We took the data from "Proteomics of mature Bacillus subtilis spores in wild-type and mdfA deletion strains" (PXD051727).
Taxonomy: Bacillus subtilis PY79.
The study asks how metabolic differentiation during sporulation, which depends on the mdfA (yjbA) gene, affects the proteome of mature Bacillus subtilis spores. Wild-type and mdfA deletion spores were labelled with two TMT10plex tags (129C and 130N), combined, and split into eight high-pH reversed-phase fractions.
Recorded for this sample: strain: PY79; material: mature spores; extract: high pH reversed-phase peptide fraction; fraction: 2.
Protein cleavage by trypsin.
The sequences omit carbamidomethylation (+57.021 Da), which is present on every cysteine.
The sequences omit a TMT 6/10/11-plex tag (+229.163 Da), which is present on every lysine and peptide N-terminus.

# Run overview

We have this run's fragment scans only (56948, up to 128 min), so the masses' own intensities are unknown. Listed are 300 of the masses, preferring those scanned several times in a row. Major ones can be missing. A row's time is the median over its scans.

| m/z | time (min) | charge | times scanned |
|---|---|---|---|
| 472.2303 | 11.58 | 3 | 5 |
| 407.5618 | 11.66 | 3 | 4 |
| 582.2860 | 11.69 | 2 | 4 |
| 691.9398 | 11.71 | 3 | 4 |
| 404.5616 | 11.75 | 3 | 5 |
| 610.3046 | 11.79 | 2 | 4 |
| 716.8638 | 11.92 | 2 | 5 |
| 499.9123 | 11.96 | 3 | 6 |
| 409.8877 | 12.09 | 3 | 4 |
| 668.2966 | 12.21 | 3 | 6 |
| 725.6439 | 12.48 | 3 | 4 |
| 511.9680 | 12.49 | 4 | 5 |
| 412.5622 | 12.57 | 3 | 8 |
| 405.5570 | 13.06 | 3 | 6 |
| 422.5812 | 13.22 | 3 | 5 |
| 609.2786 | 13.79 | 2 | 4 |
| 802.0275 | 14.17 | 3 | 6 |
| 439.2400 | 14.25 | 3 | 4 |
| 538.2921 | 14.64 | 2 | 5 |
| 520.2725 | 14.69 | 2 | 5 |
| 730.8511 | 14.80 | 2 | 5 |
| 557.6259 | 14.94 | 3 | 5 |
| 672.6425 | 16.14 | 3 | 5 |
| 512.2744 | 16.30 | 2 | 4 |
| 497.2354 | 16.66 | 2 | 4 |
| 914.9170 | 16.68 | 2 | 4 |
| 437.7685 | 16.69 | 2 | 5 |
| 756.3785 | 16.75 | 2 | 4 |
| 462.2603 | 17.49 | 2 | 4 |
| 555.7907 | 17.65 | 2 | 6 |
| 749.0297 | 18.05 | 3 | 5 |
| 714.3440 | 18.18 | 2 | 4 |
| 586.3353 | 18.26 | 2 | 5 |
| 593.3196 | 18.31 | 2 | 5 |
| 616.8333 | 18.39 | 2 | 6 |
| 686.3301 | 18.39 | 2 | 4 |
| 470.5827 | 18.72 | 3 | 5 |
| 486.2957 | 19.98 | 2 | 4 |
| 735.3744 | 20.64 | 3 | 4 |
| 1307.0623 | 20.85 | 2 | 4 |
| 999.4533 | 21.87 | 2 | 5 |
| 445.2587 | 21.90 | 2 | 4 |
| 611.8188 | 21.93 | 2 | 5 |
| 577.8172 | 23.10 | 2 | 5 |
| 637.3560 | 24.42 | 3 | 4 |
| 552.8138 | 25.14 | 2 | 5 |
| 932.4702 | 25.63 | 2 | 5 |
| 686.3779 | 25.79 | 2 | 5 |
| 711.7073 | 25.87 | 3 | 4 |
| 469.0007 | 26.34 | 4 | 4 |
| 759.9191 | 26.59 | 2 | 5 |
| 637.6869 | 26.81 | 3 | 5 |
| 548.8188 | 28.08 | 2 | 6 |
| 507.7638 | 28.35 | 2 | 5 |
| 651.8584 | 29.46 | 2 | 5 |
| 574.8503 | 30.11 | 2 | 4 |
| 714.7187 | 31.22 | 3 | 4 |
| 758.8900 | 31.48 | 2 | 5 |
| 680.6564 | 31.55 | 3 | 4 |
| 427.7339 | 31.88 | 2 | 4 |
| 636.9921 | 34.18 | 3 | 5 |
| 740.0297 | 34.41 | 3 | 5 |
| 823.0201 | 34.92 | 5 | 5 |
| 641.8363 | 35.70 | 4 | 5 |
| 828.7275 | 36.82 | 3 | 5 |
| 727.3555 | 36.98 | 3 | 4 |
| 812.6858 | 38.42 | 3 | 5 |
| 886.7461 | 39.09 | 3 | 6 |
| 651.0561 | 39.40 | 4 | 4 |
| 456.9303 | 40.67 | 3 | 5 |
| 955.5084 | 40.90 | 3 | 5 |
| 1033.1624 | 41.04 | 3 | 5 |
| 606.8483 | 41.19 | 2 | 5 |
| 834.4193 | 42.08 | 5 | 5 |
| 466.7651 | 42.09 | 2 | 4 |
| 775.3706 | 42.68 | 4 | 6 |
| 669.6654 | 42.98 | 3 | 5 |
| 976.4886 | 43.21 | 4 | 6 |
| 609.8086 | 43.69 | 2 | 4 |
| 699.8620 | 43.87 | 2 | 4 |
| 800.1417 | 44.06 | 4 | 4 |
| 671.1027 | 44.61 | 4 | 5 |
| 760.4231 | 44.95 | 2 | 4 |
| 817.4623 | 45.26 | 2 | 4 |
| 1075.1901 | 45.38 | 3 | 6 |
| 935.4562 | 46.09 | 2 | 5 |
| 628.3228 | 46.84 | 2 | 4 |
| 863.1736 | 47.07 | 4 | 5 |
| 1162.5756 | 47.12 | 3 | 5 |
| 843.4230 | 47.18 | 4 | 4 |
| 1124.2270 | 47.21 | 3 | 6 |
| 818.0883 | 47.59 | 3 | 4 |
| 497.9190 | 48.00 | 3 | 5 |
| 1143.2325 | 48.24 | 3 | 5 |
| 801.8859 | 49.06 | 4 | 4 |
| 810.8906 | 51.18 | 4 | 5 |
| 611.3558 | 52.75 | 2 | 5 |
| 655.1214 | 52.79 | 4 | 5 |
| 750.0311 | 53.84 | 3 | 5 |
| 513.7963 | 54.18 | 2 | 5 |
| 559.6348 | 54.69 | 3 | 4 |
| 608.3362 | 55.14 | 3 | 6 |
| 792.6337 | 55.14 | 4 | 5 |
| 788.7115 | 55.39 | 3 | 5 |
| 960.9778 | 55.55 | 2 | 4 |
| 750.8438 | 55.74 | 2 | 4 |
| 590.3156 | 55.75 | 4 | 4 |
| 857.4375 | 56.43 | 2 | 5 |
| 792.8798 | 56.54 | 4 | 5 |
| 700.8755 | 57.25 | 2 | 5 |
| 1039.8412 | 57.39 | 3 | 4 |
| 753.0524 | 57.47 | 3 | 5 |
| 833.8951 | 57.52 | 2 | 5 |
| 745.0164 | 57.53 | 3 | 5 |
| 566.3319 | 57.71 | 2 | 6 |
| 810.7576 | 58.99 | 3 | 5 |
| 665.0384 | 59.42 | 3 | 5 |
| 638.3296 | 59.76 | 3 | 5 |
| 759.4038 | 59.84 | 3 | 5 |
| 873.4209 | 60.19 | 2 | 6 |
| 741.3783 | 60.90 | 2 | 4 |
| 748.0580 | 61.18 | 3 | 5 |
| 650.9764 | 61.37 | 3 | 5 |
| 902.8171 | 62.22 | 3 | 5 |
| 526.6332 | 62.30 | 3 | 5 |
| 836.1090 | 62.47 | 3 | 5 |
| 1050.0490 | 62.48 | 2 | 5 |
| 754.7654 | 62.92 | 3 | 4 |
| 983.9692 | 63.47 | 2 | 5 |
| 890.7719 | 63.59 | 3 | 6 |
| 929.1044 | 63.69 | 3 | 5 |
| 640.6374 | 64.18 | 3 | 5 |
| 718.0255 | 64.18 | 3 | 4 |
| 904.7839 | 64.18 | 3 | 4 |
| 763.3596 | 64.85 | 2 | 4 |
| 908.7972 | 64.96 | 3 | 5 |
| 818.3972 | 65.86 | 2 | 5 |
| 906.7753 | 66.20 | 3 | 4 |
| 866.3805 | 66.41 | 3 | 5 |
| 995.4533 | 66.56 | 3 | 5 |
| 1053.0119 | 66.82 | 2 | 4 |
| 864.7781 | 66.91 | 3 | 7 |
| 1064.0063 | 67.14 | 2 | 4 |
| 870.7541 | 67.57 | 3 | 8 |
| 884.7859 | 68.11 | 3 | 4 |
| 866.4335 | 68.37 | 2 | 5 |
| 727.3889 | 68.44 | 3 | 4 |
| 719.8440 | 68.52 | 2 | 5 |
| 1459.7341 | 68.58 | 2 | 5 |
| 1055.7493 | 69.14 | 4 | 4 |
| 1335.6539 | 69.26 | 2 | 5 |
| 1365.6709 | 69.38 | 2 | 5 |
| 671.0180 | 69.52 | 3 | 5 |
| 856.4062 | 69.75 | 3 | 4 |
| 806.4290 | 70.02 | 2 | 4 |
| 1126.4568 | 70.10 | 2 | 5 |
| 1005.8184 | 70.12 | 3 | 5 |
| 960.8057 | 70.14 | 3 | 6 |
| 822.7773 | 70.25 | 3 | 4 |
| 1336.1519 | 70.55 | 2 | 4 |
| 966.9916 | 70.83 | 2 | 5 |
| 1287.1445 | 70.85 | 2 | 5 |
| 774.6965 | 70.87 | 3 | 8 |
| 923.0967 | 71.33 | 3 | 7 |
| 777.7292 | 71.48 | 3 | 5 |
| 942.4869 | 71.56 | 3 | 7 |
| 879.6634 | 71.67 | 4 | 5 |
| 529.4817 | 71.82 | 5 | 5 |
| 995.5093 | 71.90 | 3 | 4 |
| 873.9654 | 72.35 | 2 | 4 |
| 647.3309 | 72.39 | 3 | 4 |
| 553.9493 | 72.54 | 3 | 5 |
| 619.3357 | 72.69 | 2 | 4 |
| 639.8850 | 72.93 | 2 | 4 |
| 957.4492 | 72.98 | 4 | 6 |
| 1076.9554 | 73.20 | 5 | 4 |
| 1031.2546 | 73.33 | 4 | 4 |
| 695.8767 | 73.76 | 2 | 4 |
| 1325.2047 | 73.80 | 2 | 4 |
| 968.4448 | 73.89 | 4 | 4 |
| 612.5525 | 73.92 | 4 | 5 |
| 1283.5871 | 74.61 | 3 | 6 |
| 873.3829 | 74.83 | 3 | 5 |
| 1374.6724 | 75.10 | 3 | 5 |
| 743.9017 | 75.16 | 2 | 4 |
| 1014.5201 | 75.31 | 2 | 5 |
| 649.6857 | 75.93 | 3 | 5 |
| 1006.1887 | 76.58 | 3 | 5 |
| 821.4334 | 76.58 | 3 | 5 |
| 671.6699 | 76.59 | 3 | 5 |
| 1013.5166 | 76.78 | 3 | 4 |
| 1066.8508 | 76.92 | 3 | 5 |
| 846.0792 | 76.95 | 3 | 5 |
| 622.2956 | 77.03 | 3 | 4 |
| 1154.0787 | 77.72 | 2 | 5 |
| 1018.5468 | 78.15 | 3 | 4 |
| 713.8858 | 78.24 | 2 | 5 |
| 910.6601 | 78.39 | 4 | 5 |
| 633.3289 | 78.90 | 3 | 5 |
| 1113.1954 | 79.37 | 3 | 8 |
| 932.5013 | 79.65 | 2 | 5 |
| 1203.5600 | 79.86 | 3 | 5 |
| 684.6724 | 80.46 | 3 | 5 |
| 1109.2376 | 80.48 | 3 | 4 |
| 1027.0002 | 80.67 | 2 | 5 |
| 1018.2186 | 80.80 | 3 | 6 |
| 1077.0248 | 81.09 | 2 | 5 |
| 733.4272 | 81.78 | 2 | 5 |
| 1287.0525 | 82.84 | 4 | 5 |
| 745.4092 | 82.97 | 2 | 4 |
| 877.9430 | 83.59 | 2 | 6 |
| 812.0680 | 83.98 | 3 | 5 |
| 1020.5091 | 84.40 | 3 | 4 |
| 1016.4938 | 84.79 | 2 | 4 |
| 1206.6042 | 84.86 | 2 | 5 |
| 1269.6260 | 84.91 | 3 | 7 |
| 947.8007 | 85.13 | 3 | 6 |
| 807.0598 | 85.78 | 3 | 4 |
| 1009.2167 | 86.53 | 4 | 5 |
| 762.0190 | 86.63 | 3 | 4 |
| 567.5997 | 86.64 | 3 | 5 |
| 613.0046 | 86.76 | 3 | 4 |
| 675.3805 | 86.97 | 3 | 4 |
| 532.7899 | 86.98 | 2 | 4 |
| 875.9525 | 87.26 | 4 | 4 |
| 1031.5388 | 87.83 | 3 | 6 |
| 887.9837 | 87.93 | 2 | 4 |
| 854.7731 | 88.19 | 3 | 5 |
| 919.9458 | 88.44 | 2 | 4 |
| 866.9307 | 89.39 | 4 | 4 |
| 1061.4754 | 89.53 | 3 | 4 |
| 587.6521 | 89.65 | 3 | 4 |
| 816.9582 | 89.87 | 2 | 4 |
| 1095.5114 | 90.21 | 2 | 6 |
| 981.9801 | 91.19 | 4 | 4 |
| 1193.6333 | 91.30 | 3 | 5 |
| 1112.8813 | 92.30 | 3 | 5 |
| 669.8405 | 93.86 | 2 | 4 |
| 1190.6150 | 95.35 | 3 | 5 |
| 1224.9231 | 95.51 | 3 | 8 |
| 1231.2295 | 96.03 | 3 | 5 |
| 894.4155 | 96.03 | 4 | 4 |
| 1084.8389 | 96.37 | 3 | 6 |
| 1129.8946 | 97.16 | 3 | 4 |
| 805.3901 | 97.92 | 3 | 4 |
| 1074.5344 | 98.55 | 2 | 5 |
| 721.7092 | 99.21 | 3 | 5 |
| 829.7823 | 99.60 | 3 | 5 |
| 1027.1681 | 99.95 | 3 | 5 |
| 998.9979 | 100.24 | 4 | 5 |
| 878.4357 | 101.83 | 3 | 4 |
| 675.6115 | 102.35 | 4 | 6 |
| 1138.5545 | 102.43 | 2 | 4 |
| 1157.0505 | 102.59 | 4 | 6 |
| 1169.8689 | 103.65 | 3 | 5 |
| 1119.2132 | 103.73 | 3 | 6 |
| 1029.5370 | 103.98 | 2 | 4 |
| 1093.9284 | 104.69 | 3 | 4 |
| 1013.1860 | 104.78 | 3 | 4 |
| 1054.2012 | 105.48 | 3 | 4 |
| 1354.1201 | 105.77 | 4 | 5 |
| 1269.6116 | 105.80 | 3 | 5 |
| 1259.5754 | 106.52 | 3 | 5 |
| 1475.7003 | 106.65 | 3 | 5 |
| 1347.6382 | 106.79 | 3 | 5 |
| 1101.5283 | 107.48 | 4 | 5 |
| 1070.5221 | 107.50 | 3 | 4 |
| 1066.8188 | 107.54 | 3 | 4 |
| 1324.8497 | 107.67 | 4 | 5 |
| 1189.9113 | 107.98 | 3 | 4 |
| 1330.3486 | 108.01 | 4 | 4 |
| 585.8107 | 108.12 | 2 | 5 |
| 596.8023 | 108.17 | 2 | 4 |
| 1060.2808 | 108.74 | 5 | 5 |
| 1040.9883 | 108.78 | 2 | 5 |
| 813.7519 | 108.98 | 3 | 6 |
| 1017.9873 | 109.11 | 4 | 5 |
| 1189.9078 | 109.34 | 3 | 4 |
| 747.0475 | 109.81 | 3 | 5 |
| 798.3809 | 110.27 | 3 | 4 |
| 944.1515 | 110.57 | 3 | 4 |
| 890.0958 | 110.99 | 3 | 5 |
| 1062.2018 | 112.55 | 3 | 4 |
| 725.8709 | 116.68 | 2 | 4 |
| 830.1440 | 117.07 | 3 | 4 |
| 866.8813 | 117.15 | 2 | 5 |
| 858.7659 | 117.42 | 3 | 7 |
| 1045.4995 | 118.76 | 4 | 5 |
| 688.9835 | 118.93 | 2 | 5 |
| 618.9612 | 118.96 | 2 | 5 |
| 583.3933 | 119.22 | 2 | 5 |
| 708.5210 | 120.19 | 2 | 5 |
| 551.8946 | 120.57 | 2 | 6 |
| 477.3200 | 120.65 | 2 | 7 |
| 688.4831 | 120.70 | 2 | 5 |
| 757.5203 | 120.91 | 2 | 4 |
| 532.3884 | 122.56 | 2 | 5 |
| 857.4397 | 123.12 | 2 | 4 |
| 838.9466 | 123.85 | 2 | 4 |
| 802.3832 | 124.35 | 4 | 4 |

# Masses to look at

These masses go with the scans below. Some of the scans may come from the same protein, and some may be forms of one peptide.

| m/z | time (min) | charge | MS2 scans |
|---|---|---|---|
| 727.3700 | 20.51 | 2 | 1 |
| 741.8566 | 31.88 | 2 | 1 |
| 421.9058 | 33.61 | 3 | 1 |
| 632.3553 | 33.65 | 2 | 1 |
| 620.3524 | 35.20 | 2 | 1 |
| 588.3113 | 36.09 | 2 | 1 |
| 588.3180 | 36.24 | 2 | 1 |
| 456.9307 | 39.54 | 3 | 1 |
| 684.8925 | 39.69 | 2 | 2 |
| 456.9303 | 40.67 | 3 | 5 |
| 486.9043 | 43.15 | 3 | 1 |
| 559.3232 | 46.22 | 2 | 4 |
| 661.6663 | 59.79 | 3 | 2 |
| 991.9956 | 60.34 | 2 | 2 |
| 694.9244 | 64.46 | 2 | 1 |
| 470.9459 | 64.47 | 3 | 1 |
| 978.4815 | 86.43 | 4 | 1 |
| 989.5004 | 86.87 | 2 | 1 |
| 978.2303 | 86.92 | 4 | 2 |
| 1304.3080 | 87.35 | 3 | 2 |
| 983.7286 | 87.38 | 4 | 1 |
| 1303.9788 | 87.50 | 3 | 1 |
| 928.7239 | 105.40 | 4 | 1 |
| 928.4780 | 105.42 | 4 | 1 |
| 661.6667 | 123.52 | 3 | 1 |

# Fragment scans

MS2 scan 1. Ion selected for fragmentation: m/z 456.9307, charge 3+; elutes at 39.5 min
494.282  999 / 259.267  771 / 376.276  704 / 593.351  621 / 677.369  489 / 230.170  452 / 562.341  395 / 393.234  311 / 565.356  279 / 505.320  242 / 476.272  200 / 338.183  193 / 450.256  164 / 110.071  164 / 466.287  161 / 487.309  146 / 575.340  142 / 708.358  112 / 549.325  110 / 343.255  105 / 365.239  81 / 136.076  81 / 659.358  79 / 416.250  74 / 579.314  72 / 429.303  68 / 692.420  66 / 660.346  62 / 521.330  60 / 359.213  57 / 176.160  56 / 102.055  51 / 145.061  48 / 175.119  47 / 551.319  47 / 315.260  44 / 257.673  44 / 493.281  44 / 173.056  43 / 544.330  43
Marked peaks: {"376.276": "y1", "505.320": "y2", "562.341": "y3", "677.369": "y4", "393.234": "b1", "494.282": "b2", "593.351": "b3", "692.420": "b4", "487.309": "y2-18", "544.330": "y3-18", "659.358": "y4-18", "660.346": "y4-17", "476.272": "b2-18", "575.340": "b3-18", "365.239": "a1", "466.287": "a2", "565.356": "a3", "145.061": "N[Deamidated]G-28 internal", "173.056": "N[Deamidated]G internal", "102.055": "Imm-E", "136.076": "Imm-Y", "230.170": "intact tag"}
Candidates, best first: {"YTVVN[Deamidated]GEK": "almost certain, 99%"}
From: Putative Rieske 2Fe-2S iron-sulfur protein YhfW (yhfW, O07622)

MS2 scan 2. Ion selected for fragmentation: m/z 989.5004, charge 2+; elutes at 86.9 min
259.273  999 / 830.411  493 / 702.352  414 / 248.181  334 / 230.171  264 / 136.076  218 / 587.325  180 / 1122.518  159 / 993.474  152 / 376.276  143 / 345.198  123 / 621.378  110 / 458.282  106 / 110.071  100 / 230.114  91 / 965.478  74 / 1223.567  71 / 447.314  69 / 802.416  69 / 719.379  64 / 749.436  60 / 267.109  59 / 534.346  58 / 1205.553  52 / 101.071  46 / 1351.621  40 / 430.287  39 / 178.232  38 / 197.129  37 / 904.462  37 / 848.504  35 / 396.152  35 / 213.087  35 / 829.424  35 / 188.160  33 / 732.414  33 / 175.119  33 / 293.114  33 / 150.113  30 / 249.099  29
Marked peaks: no assignments
Candidates, best first: not identified

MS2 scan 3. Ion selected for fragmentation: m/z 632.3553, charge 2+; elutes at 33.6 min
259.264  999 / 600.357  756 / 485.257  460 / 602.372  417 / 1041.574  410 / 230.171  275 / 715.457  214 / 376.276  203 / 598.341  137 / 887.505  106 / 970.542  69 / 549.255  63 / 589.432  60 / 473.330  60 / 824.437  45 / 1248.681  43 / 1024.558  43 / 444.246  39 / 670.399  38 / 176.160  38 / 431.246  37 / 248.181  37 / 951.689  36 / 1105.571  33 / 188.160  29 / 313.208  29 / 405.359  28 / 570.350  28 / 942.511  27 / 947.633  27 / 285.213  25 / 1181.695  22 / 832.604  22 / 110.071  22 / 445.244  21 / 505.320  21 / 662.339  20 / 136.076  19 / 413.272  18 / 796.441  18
Marked peaks: {"376.276": "y1", "505.320": "y2", "602.372": "y3", "715.457": "y4", "887.505": "y6", "549.255": "b3", "662.339": "b4", "485.257": "b3-64", "598.341": "b4-64", "824.437": "b6-64", "600.357": "prec-64(2+)", "230.171": "intact tag"}
Candidates, best first: {"M[Oxidation]GDIPEK": "almost certain, 99%"}
From: Putative sulfurtransferase YtwF (ytwF, O32072)

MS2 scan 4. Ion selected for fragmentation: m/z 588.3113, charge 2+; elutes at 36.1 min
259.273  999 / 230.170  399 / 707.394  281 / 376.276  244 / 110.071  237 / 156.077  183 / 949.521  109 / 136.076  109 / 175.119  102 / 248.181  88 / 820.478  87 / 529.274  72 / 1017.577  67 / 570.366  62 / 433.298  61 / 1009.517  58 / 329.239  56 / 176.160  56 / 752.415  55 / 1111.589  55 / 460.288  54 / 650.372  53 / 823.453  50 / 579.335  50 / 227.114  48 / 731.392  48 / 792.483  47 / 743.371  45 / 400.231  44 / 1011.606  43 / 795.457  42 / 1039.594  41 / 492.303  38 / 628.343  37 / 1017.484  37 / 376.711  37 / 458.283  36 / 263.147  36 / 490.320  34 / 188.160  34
Marked peaks: {"156.077": "y1", "227.114": "y2", "329.239": "b1", "492.303": "b2", "579.335": "b3", "650.372": "b4", "707.394": "b5", "820.478": "b6", "949.521": "b7", "792.483": "a6", "110.071": "Imm-H", "136.076": "Imm-Y", "230.170": "intact tag"}
Candidates, best first: {"VYSAGIEAH": "highly likely, 90%"}
From: Arsenate reductase (arsC, P45947)

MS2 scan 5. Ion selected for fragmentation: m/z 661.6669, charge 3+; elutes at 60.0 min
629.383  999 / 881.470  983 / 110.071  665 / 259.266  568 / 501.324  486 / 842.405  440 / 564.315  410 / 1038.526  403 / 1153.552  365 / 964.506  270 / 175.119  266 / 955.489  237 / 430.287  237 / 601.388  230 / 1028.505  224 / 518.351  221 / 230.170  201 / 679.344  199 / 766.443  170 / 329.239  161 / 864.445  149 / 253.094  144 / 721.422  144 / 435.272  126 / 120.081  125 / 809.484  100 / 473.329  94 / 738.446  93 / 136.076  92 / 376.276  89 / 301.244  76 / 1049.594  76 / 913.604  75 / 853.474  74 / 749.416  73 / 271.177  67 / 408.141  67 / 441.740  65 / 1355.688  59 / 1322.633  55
Marked peaks: {"175.119": "y1", "435.272": "y3", "564.315": "y4", "679.344": "y5", "842.405": "y6", "955.489": "y7", "329.239": "b1", "430.287": "b2", "501.324": "b3", "629.383": "b4", "766.443": "b5", "881.470": "b6", "1028.505": "b7", "271.177": "y2-17", "1038.526": "y8-64", "1153.552": "y9-64", "749.416": "b5-17", "864.445": "b6-17", "964.506": "b7-64", "1355.688": "b10-64", "301.244": "a1", "473.329": "a3", "601.388": "a4", "738.446": "a5", "853.474": "a6", "253.094": "HD internal", "408.141": "YDE internal", "110.071": "Imm-H", "120.081": "Imm-F", "136.076": "Imm-Y", "230.170": "intact tag"}
Candidates, best first: {"VTAQHDM[Oxidation]IYDEFIR": "almost certain, 99%"}
From: Putative Rieske 2Fe-2S iron-sulfur protein YhfW (yhfW, O07622)

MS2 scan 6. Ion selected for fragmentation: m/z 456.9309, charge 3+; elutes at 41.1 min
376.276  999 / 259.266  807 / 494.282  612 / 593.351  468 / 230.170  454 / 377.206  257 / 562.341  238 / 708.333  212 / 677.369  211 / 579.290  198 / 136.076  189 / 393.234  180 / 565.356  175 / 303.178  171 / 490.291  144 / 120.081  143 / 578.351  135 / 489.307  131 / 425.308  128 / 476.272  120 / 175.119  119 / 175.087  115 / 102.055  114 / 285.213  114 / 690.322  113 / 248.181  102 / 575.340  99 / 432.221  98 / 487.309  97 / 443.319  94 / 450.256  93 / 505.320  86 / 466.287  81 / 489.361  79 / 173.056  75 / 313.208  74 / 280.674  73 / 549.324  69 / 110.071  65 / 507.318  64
The same precursor as scan 1, but 2 min later. Recurring here: that scan's b1, b2, b3, y1, y2, y3 and y4.
Marked peaks: {"376.276": "y1", "505.320": "y2", "562.341": "y3", "677.369": "y4", "393.234": "b1", "494.282": "b2", "593.351": "b3", "487.309": "y2-18", "476.272": "b2-18", "575.340": "b3-18", "466.287": "a2", "565.356": "a3", "173.056": "N[Deamidated]G internal", "102.055": "Imm-E", "136.076": "Imm-Y", "230.170": "intact tag"}
Candidates, best first: {"YTVVN[Deamidated]GEK": "almost certain, 99%"}
From: Putative Rieske 2Fe-2S iron-sulfur protein YhfW (yhfW, O07622)

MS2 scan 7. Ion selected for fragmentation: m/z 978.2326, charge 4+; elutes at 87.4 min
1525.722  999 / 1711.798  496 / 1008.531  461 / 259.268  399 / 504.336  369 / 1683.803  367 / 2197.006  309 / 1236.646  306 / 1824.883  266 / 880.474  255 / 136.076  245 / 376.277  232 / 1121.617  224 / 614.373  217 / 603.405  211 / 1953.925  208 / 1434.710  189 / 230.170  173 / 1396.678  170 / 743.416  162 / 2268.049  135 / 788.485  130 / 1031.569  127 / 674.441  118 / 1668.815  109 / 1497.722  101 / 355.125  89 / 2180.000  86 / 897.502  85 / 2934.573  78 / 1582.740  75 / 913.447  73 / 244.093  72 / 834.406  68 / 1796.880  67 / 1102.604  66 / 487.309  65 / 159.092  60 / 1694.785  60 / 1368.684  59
Marked peaks: {"376.277": "y1", "504.336": "y2", "603.405": "y3", "674.441": "y4", "788.485": "y5", "1031.569": "y7", "1102.604": "y8", "614.373": "b4", "743.416": "b5", "880.474": "b6", "1008.531": "b7", "1121.617": "b8", "1236.646": "b9", "1396.678": "b10", "1525.722": "b11", "1711.798": "b12", "1824.883": "b13", "1953.925": "b14", "2197.006": "b16", "2268.049": "b17", "487.309": "y2-17", "1694.785": "b12-17", "2180.000": "b16-17", "1368.684": "a10", "1497.722": "a11", "1683.803": "a12", "1796.880": "a13", "244.093": "QD internal", "136.076": "Imm-Y", "159.092": "Imm-W", "230.170": "intact tag"}
Candidates, best first: {"GIVDEHQIDCEWIEQDAYLYTANENAVQK": "almost certain, 99%"}
From: Putative Rieske 2Fe-2S iron-sulfur protein YhfW (yhfW, O07622)

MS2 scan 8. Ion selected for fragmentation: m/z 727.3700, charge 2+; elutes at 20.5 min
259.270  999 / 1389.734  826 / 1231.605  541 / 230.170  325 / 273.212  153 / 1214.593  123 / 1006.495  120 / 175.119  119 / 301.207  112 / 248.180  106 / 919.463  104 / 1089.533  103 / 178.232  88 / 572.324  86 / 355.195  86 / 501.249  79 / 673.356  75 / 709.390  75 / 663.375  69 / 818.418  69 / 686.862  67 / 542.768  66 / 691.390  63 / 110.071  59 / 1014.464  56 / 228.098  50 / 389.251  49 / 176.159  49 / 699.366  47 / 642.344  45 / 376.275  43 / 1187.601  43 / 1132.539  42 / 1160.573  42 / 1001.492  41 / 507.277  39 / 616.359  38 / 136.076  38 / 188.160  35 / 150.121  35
Marked peaks: {"175.119": "y1", "389.251": "y3", "818.418": "y6", "919.463": "y7", "1006.495": "y8", "301.207": "b1", "1089.533": "y9-64", "572.324": "b4-64", "1001.492": "b7-64", "273.212": "a1", "507.277": "a3", "110.071": "Imm-H", "136.076": "Imm-Y", "230.170": "intact tag"}
Candidates, best first: {"AM[Oxidation]STHYETLR": "almost certain, 99%"}
From: Putative Rieske 2Fe-2S iron-sulfur protein YhfW (yhfW, O07622)

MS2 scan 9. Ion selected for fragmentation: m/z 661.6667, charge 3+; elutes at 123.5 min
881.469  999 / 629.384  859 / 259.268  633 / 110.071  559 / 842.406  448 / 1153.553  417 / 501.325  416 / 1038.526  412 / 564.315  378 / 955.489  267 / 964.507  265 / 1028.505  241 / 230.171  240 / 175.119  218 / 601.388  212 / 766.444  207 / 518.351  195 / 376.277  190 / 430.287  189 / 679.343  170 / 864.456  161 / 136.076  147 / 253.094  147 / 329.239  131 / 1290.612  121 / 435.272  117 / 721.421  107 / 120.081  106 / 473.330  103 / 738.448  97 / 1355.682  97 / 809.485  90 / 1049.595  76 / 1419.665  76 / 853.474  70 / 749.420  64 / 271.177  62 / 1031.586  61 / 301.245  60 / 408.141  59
The same precursor as scan 5, but 63 min later. Shared peaks include scan 5's b6, b7, y1, y3, y4, y5, y6 and y7.
Marked peaks: {"175.119": "y1", "435.272": "y3", "564.315": "y4", "679.343": "y5", "842.406": "y6", "955.489": "y7", "329.239": "b1", "430.287": "b2", "501.325": "b3", "629.384": "b4", "766.444": "b5", "881.469": "b6", "1028.505": "b7", "271.177": "y2-17", "1038.526": "y8-64", "1153.553": "y9-64", "1290.612": "y10-64", "749.420": "b5-17", "964.507": "b7-64", "1355.682": "b10-64", "301.245": "a1", "473.330": "a3", "601.388": "a4", "738.448": "a5", "853.474": "a6", "253.094": "HD internal", "408.141": "YDE internal", "110.071": "Imm-H", "120.081": "Imm-F", "136.076": "Imm-Y", "230.171": "intact tag"}
Candidates, best first: {"VTAQHDM[Oxidation]IYDEFIR": "almost certain, 99%"}
From: Putative Rieske 2Fe-2S iron-sulfur protein YhfW (yhfW, O07622)

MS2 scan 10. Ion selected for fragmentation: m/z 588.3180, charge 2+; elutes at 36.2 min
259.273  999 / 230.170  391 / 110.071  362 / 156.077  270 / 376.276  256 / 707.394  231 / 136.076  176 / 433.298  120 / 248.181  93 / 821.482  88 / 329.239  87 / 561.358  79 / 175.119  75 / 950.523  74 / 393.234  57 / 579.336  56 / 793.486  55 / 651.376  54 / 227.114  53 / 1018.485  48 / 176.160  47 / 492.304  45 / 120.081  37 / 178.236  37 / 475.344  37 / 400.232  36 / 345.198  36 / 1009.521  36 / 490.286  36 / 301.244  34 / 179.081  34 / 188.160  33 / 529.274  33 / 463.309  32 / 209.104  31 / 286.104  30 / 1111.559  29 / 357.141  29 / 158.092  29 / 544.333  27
The same precursor as scan 4 and at about the same time. Recurring here: scan 4's b1, b2, b3, b5, y1 and y2.
Marked peaks: {"156.077": "y1", "227.114": "y2", "329.239": "b1", "492.304": "b2", "579.336": "b3", "707.394": "b5", "209.104": "y2-18", "301.244": "a1", "110.071": "Imm-H", "136.076": "Imm-Y", "230.170": "intact tag"}
Candidates, best first: {"VYSAGIEAH": "almost certain, 99%"}
From: Arsenate reductase (arsC, P45947)

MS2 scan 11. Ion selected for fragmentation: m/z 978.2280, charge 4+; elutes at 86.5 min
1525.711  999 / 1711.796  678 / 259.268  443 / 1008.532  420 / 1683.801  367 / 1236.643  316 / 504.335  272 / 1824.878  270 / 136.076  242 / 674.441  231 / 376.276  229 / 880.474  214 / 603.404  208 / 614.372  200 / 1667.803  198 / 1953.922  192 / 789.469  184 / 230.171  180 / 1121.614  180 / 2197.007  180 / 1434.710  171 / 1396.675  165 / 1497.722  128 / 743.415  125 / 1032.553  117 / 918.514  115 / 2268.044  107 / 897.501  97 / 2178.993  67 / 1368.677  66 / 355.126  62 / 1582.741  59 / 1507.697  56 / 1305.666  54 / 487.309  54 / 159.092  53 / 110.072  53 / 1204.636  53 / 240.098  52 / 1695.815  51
The same precursor as scan 7. Recurring here: scan 7's b13, b14, b16, b17, y1, y2, y3 and y4.
Marked peaks: {"376.276": "y1", "504.335": "y2", "603.404": "y3", "674.441": "y4", "614.372": "b4", "743.415": "b5", "880.474": "b6", "1008.532": "b7", "1121.614": "b8", "1236.643": "b9", "1396.675": "b10", "1525.711": "b11", "1711.796": "b12", "1824.878": "b13", "1953.922": "b14", "2197.007": "b16", "2268.044": "b17", "487.309": "y2-17", "1507.697": "b11-18", "2178.993": "b16-18", "1368.677": "a10", "1497.722": "a11", "1683.801": "a12", "110.072": "Imm-H", "136.076": "Imm-Y", "159.092": "Imm-W", "230.171": "intact tag"}
Candidates, best first: {"GIVDEHQIDCEWIEQDAYLYTANENAVQK": "almost certain, 99%"}
From: Putative Rieske 2Fe-2S iron-sulfur protein YhfW (yhfW, O07622)

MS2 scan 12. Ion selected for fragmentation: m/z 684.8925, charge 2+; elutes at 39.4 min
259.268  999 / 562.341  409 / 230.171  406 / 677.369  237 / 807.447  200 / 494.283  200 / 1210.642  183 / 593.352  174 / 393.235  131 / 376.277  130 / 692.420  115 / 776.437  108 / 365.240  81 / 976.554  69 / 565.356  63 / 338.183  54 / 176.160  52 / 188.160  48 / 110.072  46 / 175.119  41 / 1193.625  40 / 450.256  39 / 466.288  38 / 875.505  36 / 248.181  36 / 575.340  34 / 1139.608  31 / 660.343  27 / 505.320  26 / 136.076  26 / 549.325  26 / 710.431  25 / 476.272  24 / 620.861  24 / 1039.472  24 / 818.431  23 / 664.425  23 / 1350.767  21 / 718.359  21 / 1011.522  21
Same neutral mass as scan 1, at another charge and at about the same time. Shared peaks include that scan's b1, b2, b3, b4, y1, y2, y3 and y4.
Marked peaks: {"376.277": "y1", "505.320": "y2", "562.341": "y3", "677.369": "y4", "776.437": "y5", "875.505": "y6", "976.554": "y7", "393.235": "b1", "494.283": "b2", "593.352": "b3", "692.420": "b4", "807.447": "b5", "660.343": "y4-17", "476.272": "b2-18", "575.340": "b3-18", "365.240": "a1", "466.288": "a2", "565.356": "a3", "664.425": "a4", "136.076": "Imm-Y", "230.171": "intact tag"}
Candidates, best first: {"YTVVN[Deamidated]GEK": "almost certain, 99%"}
From: Putative Rieske 2Fe-2S iron-sulfur protein YhfW (yhfW, O07622)

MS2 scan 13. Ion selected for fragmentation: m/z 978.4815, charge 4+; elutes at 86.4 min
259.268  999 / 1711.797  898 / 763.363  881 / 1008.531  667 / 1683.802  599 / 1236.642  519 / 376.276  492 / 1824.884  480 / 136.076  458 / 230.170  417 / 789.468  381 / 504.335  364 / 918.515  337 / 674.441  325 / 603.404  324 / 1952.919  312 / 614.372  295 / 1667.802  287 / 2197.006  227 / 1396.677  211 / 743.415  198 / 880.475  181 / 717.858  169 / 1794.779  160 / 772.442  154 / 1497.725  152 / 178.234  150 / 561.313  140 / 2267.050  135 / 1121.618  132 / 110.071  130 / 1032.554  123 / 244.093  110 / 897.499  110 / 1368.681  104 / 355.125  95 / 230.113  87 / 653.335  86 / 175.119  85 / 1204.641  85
Against scan 7, this peptide measures about 1.00 Da heavier. The peaks in common include scan 7's b10, b12, b13, b16, y1, y2, y3 and y4. Moved by the same mass: that scan's y5 to 789.468, y7 to 1032.554.
Marked peaks: {"376.276": "y1", "504.335": "y2", "603.404": "y3", "674.441": "y4", "789.468": "y5", "918.515": "y6", "1032.554": "y7", "1204.641": "y9", "614.372": "b4", "743.415": "b5", "880.475": "b6", "1008.531": "b7", "1121.618": "b8", "561.313": "b8(2+)", "1236.642": "b9", "1396.677": "b10", "763.363": "b11(2+)", "1711.797": "b12", "1824.884": "b13", "2197.006": "b16", "772.442": "y5-17", "1368.681": "a10", "1683.802": "a12", "244.093": "QD internal", "110.071": "Imm-H", "136.076": "Imm-Y", "230.170": "intact tag"}
Candidates, best first: {"GIVDEHQIDCEWIEQDAYLYTANEN[Deamidated]AVQK": "almost certain, 99%"}
From: Putative Rieske 2Fe-2S iron-sulfur protein YhfW (yhfW, O07622)

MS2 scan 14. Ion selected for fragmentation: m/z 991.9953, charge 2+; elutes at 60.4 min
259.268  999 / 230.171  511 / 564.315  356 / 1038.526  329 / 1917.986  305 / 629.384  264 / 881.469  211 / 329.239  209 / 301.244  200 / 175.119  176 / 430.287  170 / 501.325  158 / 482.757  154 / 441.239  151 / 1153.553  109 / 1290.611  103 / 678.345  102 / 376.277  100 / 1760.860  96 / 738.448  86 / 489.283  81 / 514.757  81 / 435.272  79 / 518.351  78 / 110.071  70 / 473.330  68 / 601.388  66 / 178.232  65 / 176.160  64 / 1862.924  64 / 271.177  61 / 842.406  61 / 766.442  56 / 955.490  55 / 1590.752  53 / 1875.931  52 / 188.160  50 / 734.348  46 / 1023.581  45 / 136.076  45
The same neutral mass as scan 9, in a different charge state, but 63 min earlier. The peaks in common include scan 9's b4, b5, b6, y1, y3, y4, y6 and y7.
Marked peaks: {"175.119": "y1", "435.272": "y3", "564.315": "y4", "842.406": "y6", "955.490": "y7", "329.239": "b1", "430.287": "b2", "501.325": "b3", "629.384": "b4", "766.442": "b5", "881.469": "b6", "514.757": "b7(2+)", "271.177": "y2-17", "1038.526": "y8-64", "1153.553": "y9-64", "1290.611": "y10-64", "1590.752": "y13-64", "301.244": "a1", "473.330": "a3", "601.388": "a4", "738.448": "a5", "110.071": "Imm-H", "136.076": "Imm-Y", "230.171": "intact tag"}
Candidates, best first: {"VTAQHDM[Oxidation]IYDEFIR": "almost certain, 99%"}
From: Putative Rieske 2Fe-2S iron-sulfur protein YhfW (yhfW, O07622)

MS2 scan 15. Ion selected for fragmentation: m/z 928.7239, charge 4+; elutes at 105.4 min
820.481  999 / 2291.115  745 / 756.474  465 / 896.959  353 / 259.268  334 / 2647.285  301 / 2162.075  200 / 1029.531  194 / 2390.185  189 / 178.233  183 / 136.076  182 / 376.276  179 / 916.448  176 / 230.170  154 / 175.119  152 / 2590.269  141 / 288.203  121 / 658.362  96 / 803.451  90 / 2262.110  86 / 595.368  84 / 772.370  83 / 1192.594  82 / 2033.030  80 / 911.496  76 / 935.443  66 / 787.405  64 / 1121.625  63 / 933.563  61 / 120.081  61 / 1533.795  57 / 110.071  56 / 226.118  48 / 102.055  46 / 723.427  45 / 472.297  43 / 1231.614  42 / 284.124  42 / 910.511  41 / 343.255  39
Marked peaks: {"175.119": "y1", "288.203": "y2", "595.368": "y5", "723.427": "y6", "820.481": "y7", "933.563": "y8", "1121.625": "y10", "343.255": "b1", "472.297": "b2", "658.362": "b4", "787.405": "b5", "916.448": "b6", "1029.531": "b7", "1192.594": "b8", "1533.795": "b11", "2033.030": "b15", "2162.075": "b16", "2291.115": "b17", "2390.185": "b18", "2590.269": "b20", "2647.285": "b21", "803.451": "y7-17", "226.118": "PQ internal", "102.055": "Imm-E", "110.071": "Imm-H", "136.076": "Imm-Y", "230.170": "intact tag"}
Candidates, best first: {"IEADEELYLIDVREDEEVAEGMIPQAVHIR at M+1": "almost certain, 99%"}
From: Putative sulfurtransferase YtwF (ytwF, O32072)

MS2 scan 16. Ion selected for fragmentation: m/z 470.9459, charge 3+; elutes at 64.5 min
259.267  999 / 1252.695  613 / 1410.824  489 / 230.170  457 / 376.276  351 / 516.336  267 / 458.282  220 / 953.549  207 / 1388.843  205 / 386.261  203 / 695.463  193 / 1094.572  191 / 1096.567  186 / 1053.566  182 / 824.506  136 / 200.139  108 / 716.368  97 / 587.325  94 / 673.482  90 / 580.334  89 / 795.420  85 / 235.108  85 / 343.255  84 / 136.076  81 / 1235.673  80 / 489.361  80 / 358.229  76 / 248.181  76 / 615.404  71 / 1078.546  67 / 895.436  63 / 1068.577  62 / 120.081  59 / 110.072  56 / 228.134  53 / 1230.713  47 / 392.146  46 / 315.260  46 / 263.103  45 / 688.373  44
Marked peaks: {"376.276": "y1", "489.361": "y2", "673.482": "y4", "824.506": "y5", "953.549": "y6", "1068.577": "y7", "343.255": "b1", "458.282": "b2", "587.325": "b3", "315.260": "a1", "1410.824": "prec", "230.170": "intact tag"}
Candidates, best first: {"IDEELALK with a sodium ion in place of a proton (+21.982 Da); the site is not settled": "highly likely, 90%"}
From: Small ribosomal subunit protein bS16 (rpsP, P21474)

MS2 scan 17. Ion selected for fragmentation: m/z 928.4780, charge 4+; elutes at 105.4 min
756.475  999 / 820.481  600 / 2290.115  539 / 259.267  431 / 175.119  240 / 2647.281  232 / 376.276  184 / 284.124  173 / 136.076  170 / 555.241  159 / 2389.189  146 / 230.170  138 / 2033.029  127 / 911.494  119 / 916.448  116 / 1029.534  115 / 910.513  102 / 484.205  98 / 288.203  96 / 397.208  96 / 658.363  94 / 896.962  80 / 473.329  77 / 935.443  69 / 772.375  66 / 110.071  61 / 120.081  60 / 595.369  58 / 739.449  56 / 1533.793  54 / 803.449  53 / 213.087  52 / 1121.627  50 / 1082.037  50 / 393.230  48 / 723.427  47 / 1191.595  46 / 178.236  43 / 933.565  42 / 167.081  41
Marked peaks: {"175.119": "y1", "288.203": "y2", "595.369": "y5", "723.427": "y6", "820.481": "y7", "933.565": "y8", "1121.627": "y10", "658.363": "b4", "916.448": "b6", "1029.534": "b7", "1533.793": "b11", "2033.029": "b15", "2647.281": "b21", "803.449": "y7-17", "2389.189": "y21-17", "110.071": "Imm-H", "136.076": "Imm-Y", "230.170": "intact tag"}
Candidates, best first: {"IEADEELYLIDVREDEEVAEGMIPQAVHIR": "highly likely, 90%"}
From: Putative sulfurtransferase YtwF (ytwF, O32072)

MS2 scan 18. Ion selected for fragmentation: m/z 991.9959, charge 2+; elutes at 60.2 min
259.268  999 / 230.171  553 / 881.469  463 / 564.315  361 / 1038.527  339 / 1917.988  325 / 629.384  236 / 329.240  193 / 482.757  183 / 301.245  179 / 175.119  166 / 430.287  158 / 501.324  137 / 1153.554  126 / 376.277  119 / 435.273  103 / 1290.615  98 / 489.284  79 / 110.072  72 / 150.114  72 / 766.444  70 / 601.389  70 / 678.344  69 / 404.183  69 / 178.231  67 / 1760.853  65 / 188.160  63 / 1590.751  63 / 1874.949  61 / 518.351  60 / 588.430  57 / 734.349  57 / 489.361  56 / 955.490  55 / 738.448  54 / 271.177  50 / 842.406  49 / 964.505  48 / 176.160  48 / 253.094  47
Same neutral mass as scan 9, at another charge, but 63 min earlier. The peaks in common include scan 9's b4, b5, b6, y1, y3, y4, y6 and y7.
Marked peaks: {"175.119": "y1", "435.273": "y3", "564.315": "y4", "842.406": "y6", "955.490": "y7", "329.240": "b1", "430.287": "b2", "501.324": "b3", "629.384": "b4", "766.444": "b5", "881.469": "b6", "271.177": "y2-17", "1038.527": "y8-64", "1153.554": "y9-64", "1290.615": "y10-64", "1590.751": "y13-64", "964.505": "b7-64", "301.245": "a1", "601.389": "a4", "738.448": "a5", "110.072": "Imm-H", "230.171": "intact tag"}
Candidates, best first: {"VTAQHDM[Oxidation]IYDEFIR": "almost certain, 99%"}
From: Putative Rieske 2Fe-2S iron-sulfur protein YhfW (yhfW, O07622)

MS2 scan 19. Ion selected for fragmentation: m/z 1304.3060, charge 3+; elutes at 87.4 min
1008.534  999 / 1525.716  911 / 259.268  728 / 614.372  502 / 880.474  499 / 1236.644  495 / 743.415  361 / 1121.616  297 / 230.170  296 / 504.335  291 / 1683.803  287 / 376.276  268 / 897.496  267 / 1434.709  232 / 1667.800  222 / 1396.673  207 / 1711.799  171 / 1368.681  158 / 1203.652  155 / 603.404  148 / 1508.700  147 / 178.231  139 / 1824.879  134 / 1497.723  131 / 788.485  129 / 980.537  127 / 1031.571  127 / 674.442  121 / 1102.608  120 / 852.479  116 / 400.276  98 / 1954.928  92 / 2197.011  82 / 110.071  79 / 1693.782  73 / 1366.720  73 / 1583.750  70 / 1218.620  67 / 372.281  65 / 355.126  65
Marked peaks: {"376.276": "y1", "504.335": "y2", "603.404": "y3", "674.442": "y4", "788.485": "y5", "1031.571": "y7", "1102.608": "y8", "1203.652": "y9", "1366.720": "y10", "400.276": "b2", "614.372": "b4", "743.415": "b5", "880.474": "b6", "1008.534": "b7", "1121.616": "b8", "1236.644": "b9", "1396.673": "b10", "1525.716": "b11", "1711.799": "b12", "1824.879": "b13", "2197.011": "b16", "1508.700": "b11-17", "1693.782": "b12-18", "372.281": "a2", "852.479": "a6", "980.537": "a7", "1368.681": "a10", "1497.723": "a11", "1683.803": "a12", "110.071": "Imm-H", "230.170": "intact tag"}
Candidates, best first: {"GIVDEHQIDCEWIEQDAYLYTANENAVQK at M+1": "almost certain, 99%"}
From: Putative Rieske 2Fe-2S iron-sulfur protein YhfW (yhfW, O07622)

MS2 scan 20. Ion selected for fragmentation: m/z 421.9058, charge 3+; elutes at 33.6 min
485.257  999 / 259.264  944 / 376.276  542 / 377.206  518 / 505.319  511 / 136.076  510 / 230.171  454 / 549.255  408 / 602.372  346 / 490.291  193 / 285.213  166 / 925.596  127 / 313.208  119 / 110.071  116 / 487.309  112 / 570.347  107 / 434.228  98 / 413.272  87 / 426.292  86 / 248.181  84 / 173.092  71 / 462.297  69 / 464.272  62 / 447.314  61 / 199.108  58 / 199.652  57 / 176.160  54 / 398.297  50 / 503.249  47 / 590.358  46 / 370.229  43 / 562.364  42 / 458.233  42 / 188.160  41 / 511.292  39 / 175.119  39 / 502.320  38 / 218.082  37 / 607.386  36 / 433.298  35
Same neutral mass as scan 3, at another charge and at about the same time. Recurring here: scan 3's b3, y1, y2 and y3.
Marked peaks: {"376.276": "y1", "505.319": "y2", "602.372": "y3", "377.206": "b1", "434.228": "b2", "549.255": "b3", "487.309": "y2-18", "370.229": "b2-64", "485.257": "b3-64", "230.171": "intact tag"}
Candidates, best first: {"M[Oxidation]GDIPEK": "almost certain, 99%"}
From: Putative sulfurtransferase YtwF (ytwF, O32072)

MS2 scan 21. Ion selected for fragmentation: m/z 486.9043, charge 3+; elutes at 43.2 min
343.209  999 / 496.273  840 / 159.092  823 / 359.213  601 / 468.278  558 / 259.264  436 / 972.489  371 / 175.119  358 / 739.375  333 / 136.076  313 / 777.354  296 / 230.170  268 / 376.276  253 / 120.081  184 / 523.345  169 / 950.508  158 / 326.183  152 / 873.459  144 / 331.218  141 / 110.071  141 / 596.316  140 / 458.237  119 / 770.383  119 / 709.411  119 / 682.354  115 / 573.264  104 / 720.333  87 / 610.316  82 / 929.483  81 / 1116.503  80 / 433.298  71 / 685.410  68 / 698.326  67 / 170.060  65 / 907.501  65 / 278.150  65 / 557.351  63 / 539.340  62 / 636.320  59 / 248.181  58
Marked peaks: {"175.119": "y1", "343.209": "y3", "458.237": "y4", "573.264": "y5", "720.333": "y6", "777.354": "y7", "359.213": "b1", "496.273": "b2", "682.354": "b3", "739.375": "b4", "1116.503": "b7", "326.183": "y3-17", "331.218": "a1", "468.278": "a2", "110.071": "Imm-H", "120.081": "Imm-F", "159.092": "Imm-W", "230.170": "intact tag"}
Candidates, best first: {"EHWGFDDPAR": "almost certain, 99%"}
From: Arsenate reductase (arsC, P45947)

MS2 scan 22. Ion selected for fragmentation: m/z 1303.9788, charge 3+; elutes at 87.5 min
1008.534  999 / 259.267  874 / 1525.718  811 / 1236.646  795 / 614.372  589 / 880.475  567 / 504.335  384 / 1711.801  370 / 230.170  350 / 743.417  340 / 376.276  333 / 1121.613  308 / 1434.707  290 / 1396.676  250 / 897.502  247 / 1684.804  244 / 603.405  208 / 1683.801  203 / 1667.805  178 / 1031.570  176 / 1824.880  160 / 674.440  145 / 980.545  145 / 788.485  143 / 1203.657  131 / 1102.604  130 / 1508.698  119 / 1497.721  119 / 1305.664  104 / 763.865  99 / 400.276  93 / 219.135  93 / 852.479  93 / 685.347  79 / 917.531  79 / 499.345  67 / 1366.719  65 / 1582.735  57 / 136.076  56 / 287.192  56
The same neutral mass as scan 7, at another charge and at about the same time. Shared peaks include scan 7's b13, y1, y2, y3, y4, y5, y7 and y8.
Marked peaks: {"376.276": "y1", "504.335": "y2", "603.405": "y3", "674.440": "y4", "788.485": "y5", "917.531": "y6", "1031.570": "y7", "1102.604": "y8", "1203.657": "y9", "1366.719": "y10", "287.192": "b1", "400.276": "b2", "499.345": "b3", "614.372": "b4", "743.417": "b5", "880.475": "b6", "1008.534": "b7", "1121.613": "b8", "1236.646": "b9", "1396.676": "b10", "1525.718": "b11", "1711.801": "b12", "1824.880": "b13", "1508.698": "b11-17", "852.479": "a6", "1497.721": "a11", "1683.801": "a12", "136.076": "Imm-Y", "230.170": "intact tag", "1684.804": "a12 iso1"}
Candidates, best first: {"GIVDEHQIDCEWIEQDAYLYTANENAVQK": "highly likely, 90%"}
From: Putative Rieske 2Fe-2S iron-sulfur protein YhfW (yhfW, O07622)

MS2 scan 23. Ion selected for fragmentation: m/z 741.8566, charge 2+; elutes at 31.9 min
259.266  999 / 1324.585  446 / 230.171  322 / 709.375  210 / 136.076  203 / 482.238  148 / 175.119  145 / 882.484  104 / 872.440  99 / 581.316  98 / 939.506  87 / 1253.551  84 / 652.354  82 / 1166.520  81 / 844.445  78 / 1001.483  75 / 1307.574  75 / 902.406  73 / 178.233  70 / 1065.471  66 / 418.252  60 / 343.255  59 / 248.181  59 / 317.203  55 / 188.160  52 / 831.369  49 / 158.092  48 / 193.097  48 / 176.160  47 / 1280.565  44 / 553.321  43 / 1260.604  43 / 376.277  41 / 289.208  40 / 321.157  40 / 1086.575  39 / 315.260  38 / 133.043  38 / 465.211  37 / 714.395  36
Marked peaks: {"175.119": "y1", "482.238": "y4", "831.369": "y7", "902.406": "y8", "1065.471": "y9", "1166.520": "y10", "317.203": "b1", "418.252": "b2", "581.316": "b3", "652.354": "b4", "709.375": "b5", "872.440": "b6", "1001.483": "b7", "158.092": "y1-17", "321.157": "y2-17", "465.211": "y4-17", "289.208": "a1", "553.321": "a3", "844.445": "a6", "136.076": "Imm-Y", "230.171": "intact tag"}
Candidates, best first: {"STYAGYESGYR": "almost certain, 99%"}
From: HTH-type transcriptional regulator AnsR (ansR, Q07683)

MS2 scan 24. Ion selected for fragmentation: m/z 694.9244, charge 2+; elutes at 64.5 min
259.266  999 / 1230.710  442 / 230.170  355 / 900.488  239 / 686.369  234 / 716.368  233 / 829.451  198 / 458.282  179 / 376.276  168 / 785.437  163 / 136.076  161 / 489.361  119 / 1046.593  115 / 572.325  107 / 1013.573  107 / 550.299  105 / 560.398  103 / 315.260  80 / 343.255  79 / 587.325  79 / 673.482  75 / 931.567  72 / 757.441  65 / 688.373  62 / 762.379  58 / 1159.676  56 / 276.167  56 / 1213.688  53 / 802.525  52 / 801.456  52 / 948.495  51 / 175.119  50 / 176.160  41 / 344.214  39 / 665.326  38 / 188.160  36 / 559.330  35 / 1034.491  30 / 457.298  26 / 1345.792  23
Against scan 16, the neutral mass is about 21.98 Da lighter. Shared peaks include scan 16's b1, b2, b3, y1, y2 and y4. Shifted by that mass: scan 16's y5 to 802.525, y6 to 931.567, y7 to 1046.593.
Marked peaks: {"376.276": "y1", "489.361": "y2", "560.398": "y3", "673.482": "y4", "802.525": "y5", "931.567": "y6", "1046.593": "y7", "343.255": "b1", "458.282": "b2", "587.325": "b3", "716.368": "b4", "829.451": "b5", "900.488": "b6", "1013.573": "b7", "315.260": "a1", "559.330": "a3", "688.373": "a4", "801.456": "a5", "230.170": "intact tag"}
Candidates, best first: {"IDEELALK": "almost certain, 99%"}
From: Small ribosomal subunit protein bS16 (rpsP, P21474)
Probable second peptide in the scan: NIDNVYVSANPDFVER/3 at m/z 694.36, with y1 175.119, b2 457.298, y4 550.299, b3 572.325, y5 665.326, b4 686.369, y6 762.379, b5 785.437, b6 948.495, y9 1034.491

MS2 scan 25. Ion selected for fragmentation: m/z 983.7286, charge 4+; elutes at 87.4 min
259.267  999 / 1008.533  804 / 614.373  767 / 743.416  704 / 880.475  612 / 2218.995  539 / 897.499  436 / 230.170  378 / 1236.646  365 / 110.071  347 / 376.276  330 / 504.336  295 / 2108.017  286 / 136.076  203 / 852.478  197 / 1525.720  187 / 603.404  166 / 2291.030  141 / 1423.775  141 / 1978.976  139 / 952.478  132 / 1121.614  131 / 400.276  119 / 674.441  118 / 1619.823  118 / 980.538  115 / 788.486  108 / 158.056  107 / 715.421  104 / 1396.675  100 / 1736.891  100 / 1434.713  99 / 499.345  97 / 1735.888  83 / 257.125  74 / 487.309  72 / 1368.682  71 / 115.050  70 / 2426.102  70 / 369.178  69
Against scan 22, the neutral mass is about 21.97 Da heavier. Recurring here: that scan's b9, b10, b11, y1, y2, y3, y4 and y5.
Marked peaks: {"376.276": "y1", "504.336": "y2", "603.404": "y3", "674.441": "y4", "788.486": "y5", "1735.888": "y13", "1978.976": "y15", "2108.017": "y16", "400.276": "b2", "499.345": "b3", "614.373": "b4", "743.416": "b5", "880.475": "b6", "1008.533": "b7", "1121.614": "b8", "1236.646": "b9", "1396.675": "b10", "1525.720": "b11", "487.309": "y2-17", "715.421": "a5", "852.478": "a6", "980.538": "a7", "1368.682": "a10", "110.071": "Imm-H", "136.076": "Imm-Y", "230.170": "intact tag", "1736.891": "y13 iso1"}
Candidates, best first: {"GIVDEHQIDCEWIEQDAYLYTANENAVQK with a sodium ion in place of a proton (+21.982 Da); the site is not settled": "highly likely, 90%"}
From: Putative Rieske 2Fe-2S iron-sulfur protein YhfW (yhfW, O07622)

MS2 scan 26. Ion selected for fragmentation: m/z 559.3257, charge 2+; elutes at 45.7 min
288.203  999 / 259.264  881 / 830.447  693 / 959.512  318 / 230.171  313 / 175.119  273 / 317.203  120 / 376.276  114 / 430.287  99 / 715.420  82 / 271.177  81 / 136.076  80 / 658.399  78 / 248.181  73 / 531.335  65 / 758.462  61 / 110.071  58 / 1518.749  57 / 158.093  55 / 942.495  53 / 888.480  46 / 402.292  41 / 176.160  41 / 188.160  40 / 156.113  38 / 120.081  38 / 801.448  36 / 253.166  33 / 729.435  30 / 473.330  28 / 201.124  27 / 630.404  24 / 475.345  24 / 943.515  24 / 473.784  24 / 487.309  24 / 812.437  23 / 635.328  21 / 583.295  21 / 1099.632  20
Marked peaks: {"175.119": "y1", "288.203": "y2", "801.448": "y7", "317.203": "b1", "430.287": "b2", "658.399": "b4", "715.420": "b5", "830.447": "b6", "158.093": "y1-17", "271.177": "y2-17", "812.437": "b6-18", "402.292": "a2", "531.335": "a3", "630.404": "a4", "230.171": "intact tag"}
Candidates, best first: {"SLEVGDIR": "almost certain, 99%"}
From: Probable spore germination protein GerPD (gerPD, O06718)

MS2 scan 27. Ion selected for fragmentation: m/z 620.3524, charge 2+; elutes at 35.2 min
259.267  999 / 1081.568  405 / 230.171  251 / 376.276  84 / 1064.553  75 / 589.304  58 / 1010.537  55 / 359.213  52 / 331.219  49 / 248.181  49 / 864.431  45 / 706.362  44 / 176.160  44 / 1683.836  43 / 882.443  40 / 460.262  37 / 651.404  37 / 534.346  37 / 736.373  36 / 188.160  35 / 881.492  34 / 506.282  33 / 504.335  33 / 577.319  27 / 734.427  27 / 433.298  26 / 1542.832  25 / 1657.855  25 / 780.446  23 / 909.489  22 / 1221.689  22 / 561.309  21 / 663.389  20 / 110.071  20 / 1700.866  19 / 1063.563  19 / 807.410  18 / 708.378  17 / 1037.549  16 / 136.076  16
Marked peaks: {"376.276": "y1", "433.298": "y2", "534.346": "y3", "663.389": "y4", "734.427": "y5", "881.492": "y6", "359.213": "b1", "506.282": "b2", "577.319": "b3", "706.362": "b4", "807.410": "b5", "864.431": "b6", "331.219": "a1", "230.171": "intact tag"}
Candidates, best first: {"EFAETGK": "almost certain, 99%"}
From: Arsenate reductase (arsC, P45947)

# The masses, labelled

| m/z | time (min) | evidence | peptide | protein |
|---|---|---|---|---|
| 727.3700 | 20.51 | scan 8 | AM[Oxidation]STHYETLR | yhfW |
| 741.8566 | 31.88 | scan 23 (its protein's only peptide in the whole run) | STYAGYESGYR | ansR (rests on one peptide) |
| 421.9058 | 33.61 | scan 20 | M[Oxidation]GDIPEK | ytwF |
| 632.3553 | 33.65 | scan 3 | M[Oxidation]GDIPEK | ytwF |
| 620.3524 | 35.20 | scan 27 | EFAETGK | arsC |
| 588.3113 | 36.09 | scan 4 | VYSAGIEAH | arsC |
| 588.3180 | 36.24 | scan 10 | VYSAGIEAH | arsC |
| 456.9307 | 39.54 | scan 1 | YTVVN[Deamidated]GEK | yhfW |
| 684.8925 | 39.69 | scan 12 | YTVVN[Deamidated]GEK | yhfW |
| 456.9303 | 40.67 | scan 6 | YTVVN[Deamidated]GEK | yhfW |
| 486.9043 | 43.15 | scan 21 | EHWGFDDPAR | arsC |
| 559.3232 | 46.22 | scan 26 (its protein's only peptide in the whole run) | SLEVGDIR | gerPD (rests on one peptide) |
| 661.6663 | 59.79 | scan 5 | VTAQHDM[Oxidation]IYDEFIR | yhfW |
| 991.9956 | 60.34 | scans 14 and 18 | VTAQHDM[Oxidation]IYDEFIR | yhfW |
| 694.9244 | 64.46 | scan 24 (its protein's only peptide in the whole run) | IDEELALK | rpsP (rests on one peptide) |
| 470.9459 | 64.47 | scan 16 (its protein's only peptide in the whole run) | IDEELALK + a sodium ion in place of a proton (+21.982 Da) (site open) | rpsP (rests on one peptide) |
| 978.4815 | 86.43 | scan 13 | GIVDEHQIDCEWIEQDAYLYTANEN[Deamidated]AVQK | yhfW |
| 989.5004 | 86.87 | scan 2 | unassigned | - |
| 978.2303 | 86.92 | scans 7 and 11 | GIVDEHQIDCEWIEQDAYLYTANENAVQK | yhfW |
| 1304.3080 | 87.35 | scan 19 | GIVDEHQIDCEWIEQDAYLYTANENAVQK at M+1 | yhfW |
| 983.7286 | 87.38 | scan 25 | GIVDEHQIDCEWIEQDAYLYTANENAVQK with a sodium ion in place of a proton (+21.982 Da); the site is not settled | yhfW |
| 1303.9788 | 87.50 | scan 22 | GIVDEHQIDCEWIEQDAYLYTANENAVQK | yhfW |
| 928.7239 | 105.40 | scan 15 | IEADEELYLIDVREDEEVAEGMIPQAVHIR at M+1 | ytwF |
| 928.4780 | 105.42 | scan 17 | IEADEELYLIDVREDEEVAEGMIPQAVHIR | ytwF |
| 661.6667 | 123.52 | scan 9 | VTAQHDM[Oxidation]IYDEFIR | yhfW |

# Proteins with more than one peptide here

- Scans 1, 5, 6, 7, 8, 9, 11, 12, 13, 14, 18, 19, 22 and 25: 4 peptides of Putative Rieske 2Fe-2S iron-sulfur protein YhfW (yhfW, O07622). These scans cover residues 78-91, 114-142, 283-290 and 306-315 of its 509 residues.
- Scans 3, 15, 17 and 20: 2 peptides of Putative sulfurtransferase YtwF (ytwF, O32072). These scans cover residues 15-51 of its 103 residues.
- Scans 4, 10, 21 and 27: 3 peptides of Arsenate reductase (arsC, P45947). These scans cover residues 34-42, 99-108 and 133-139 of its 139 residues.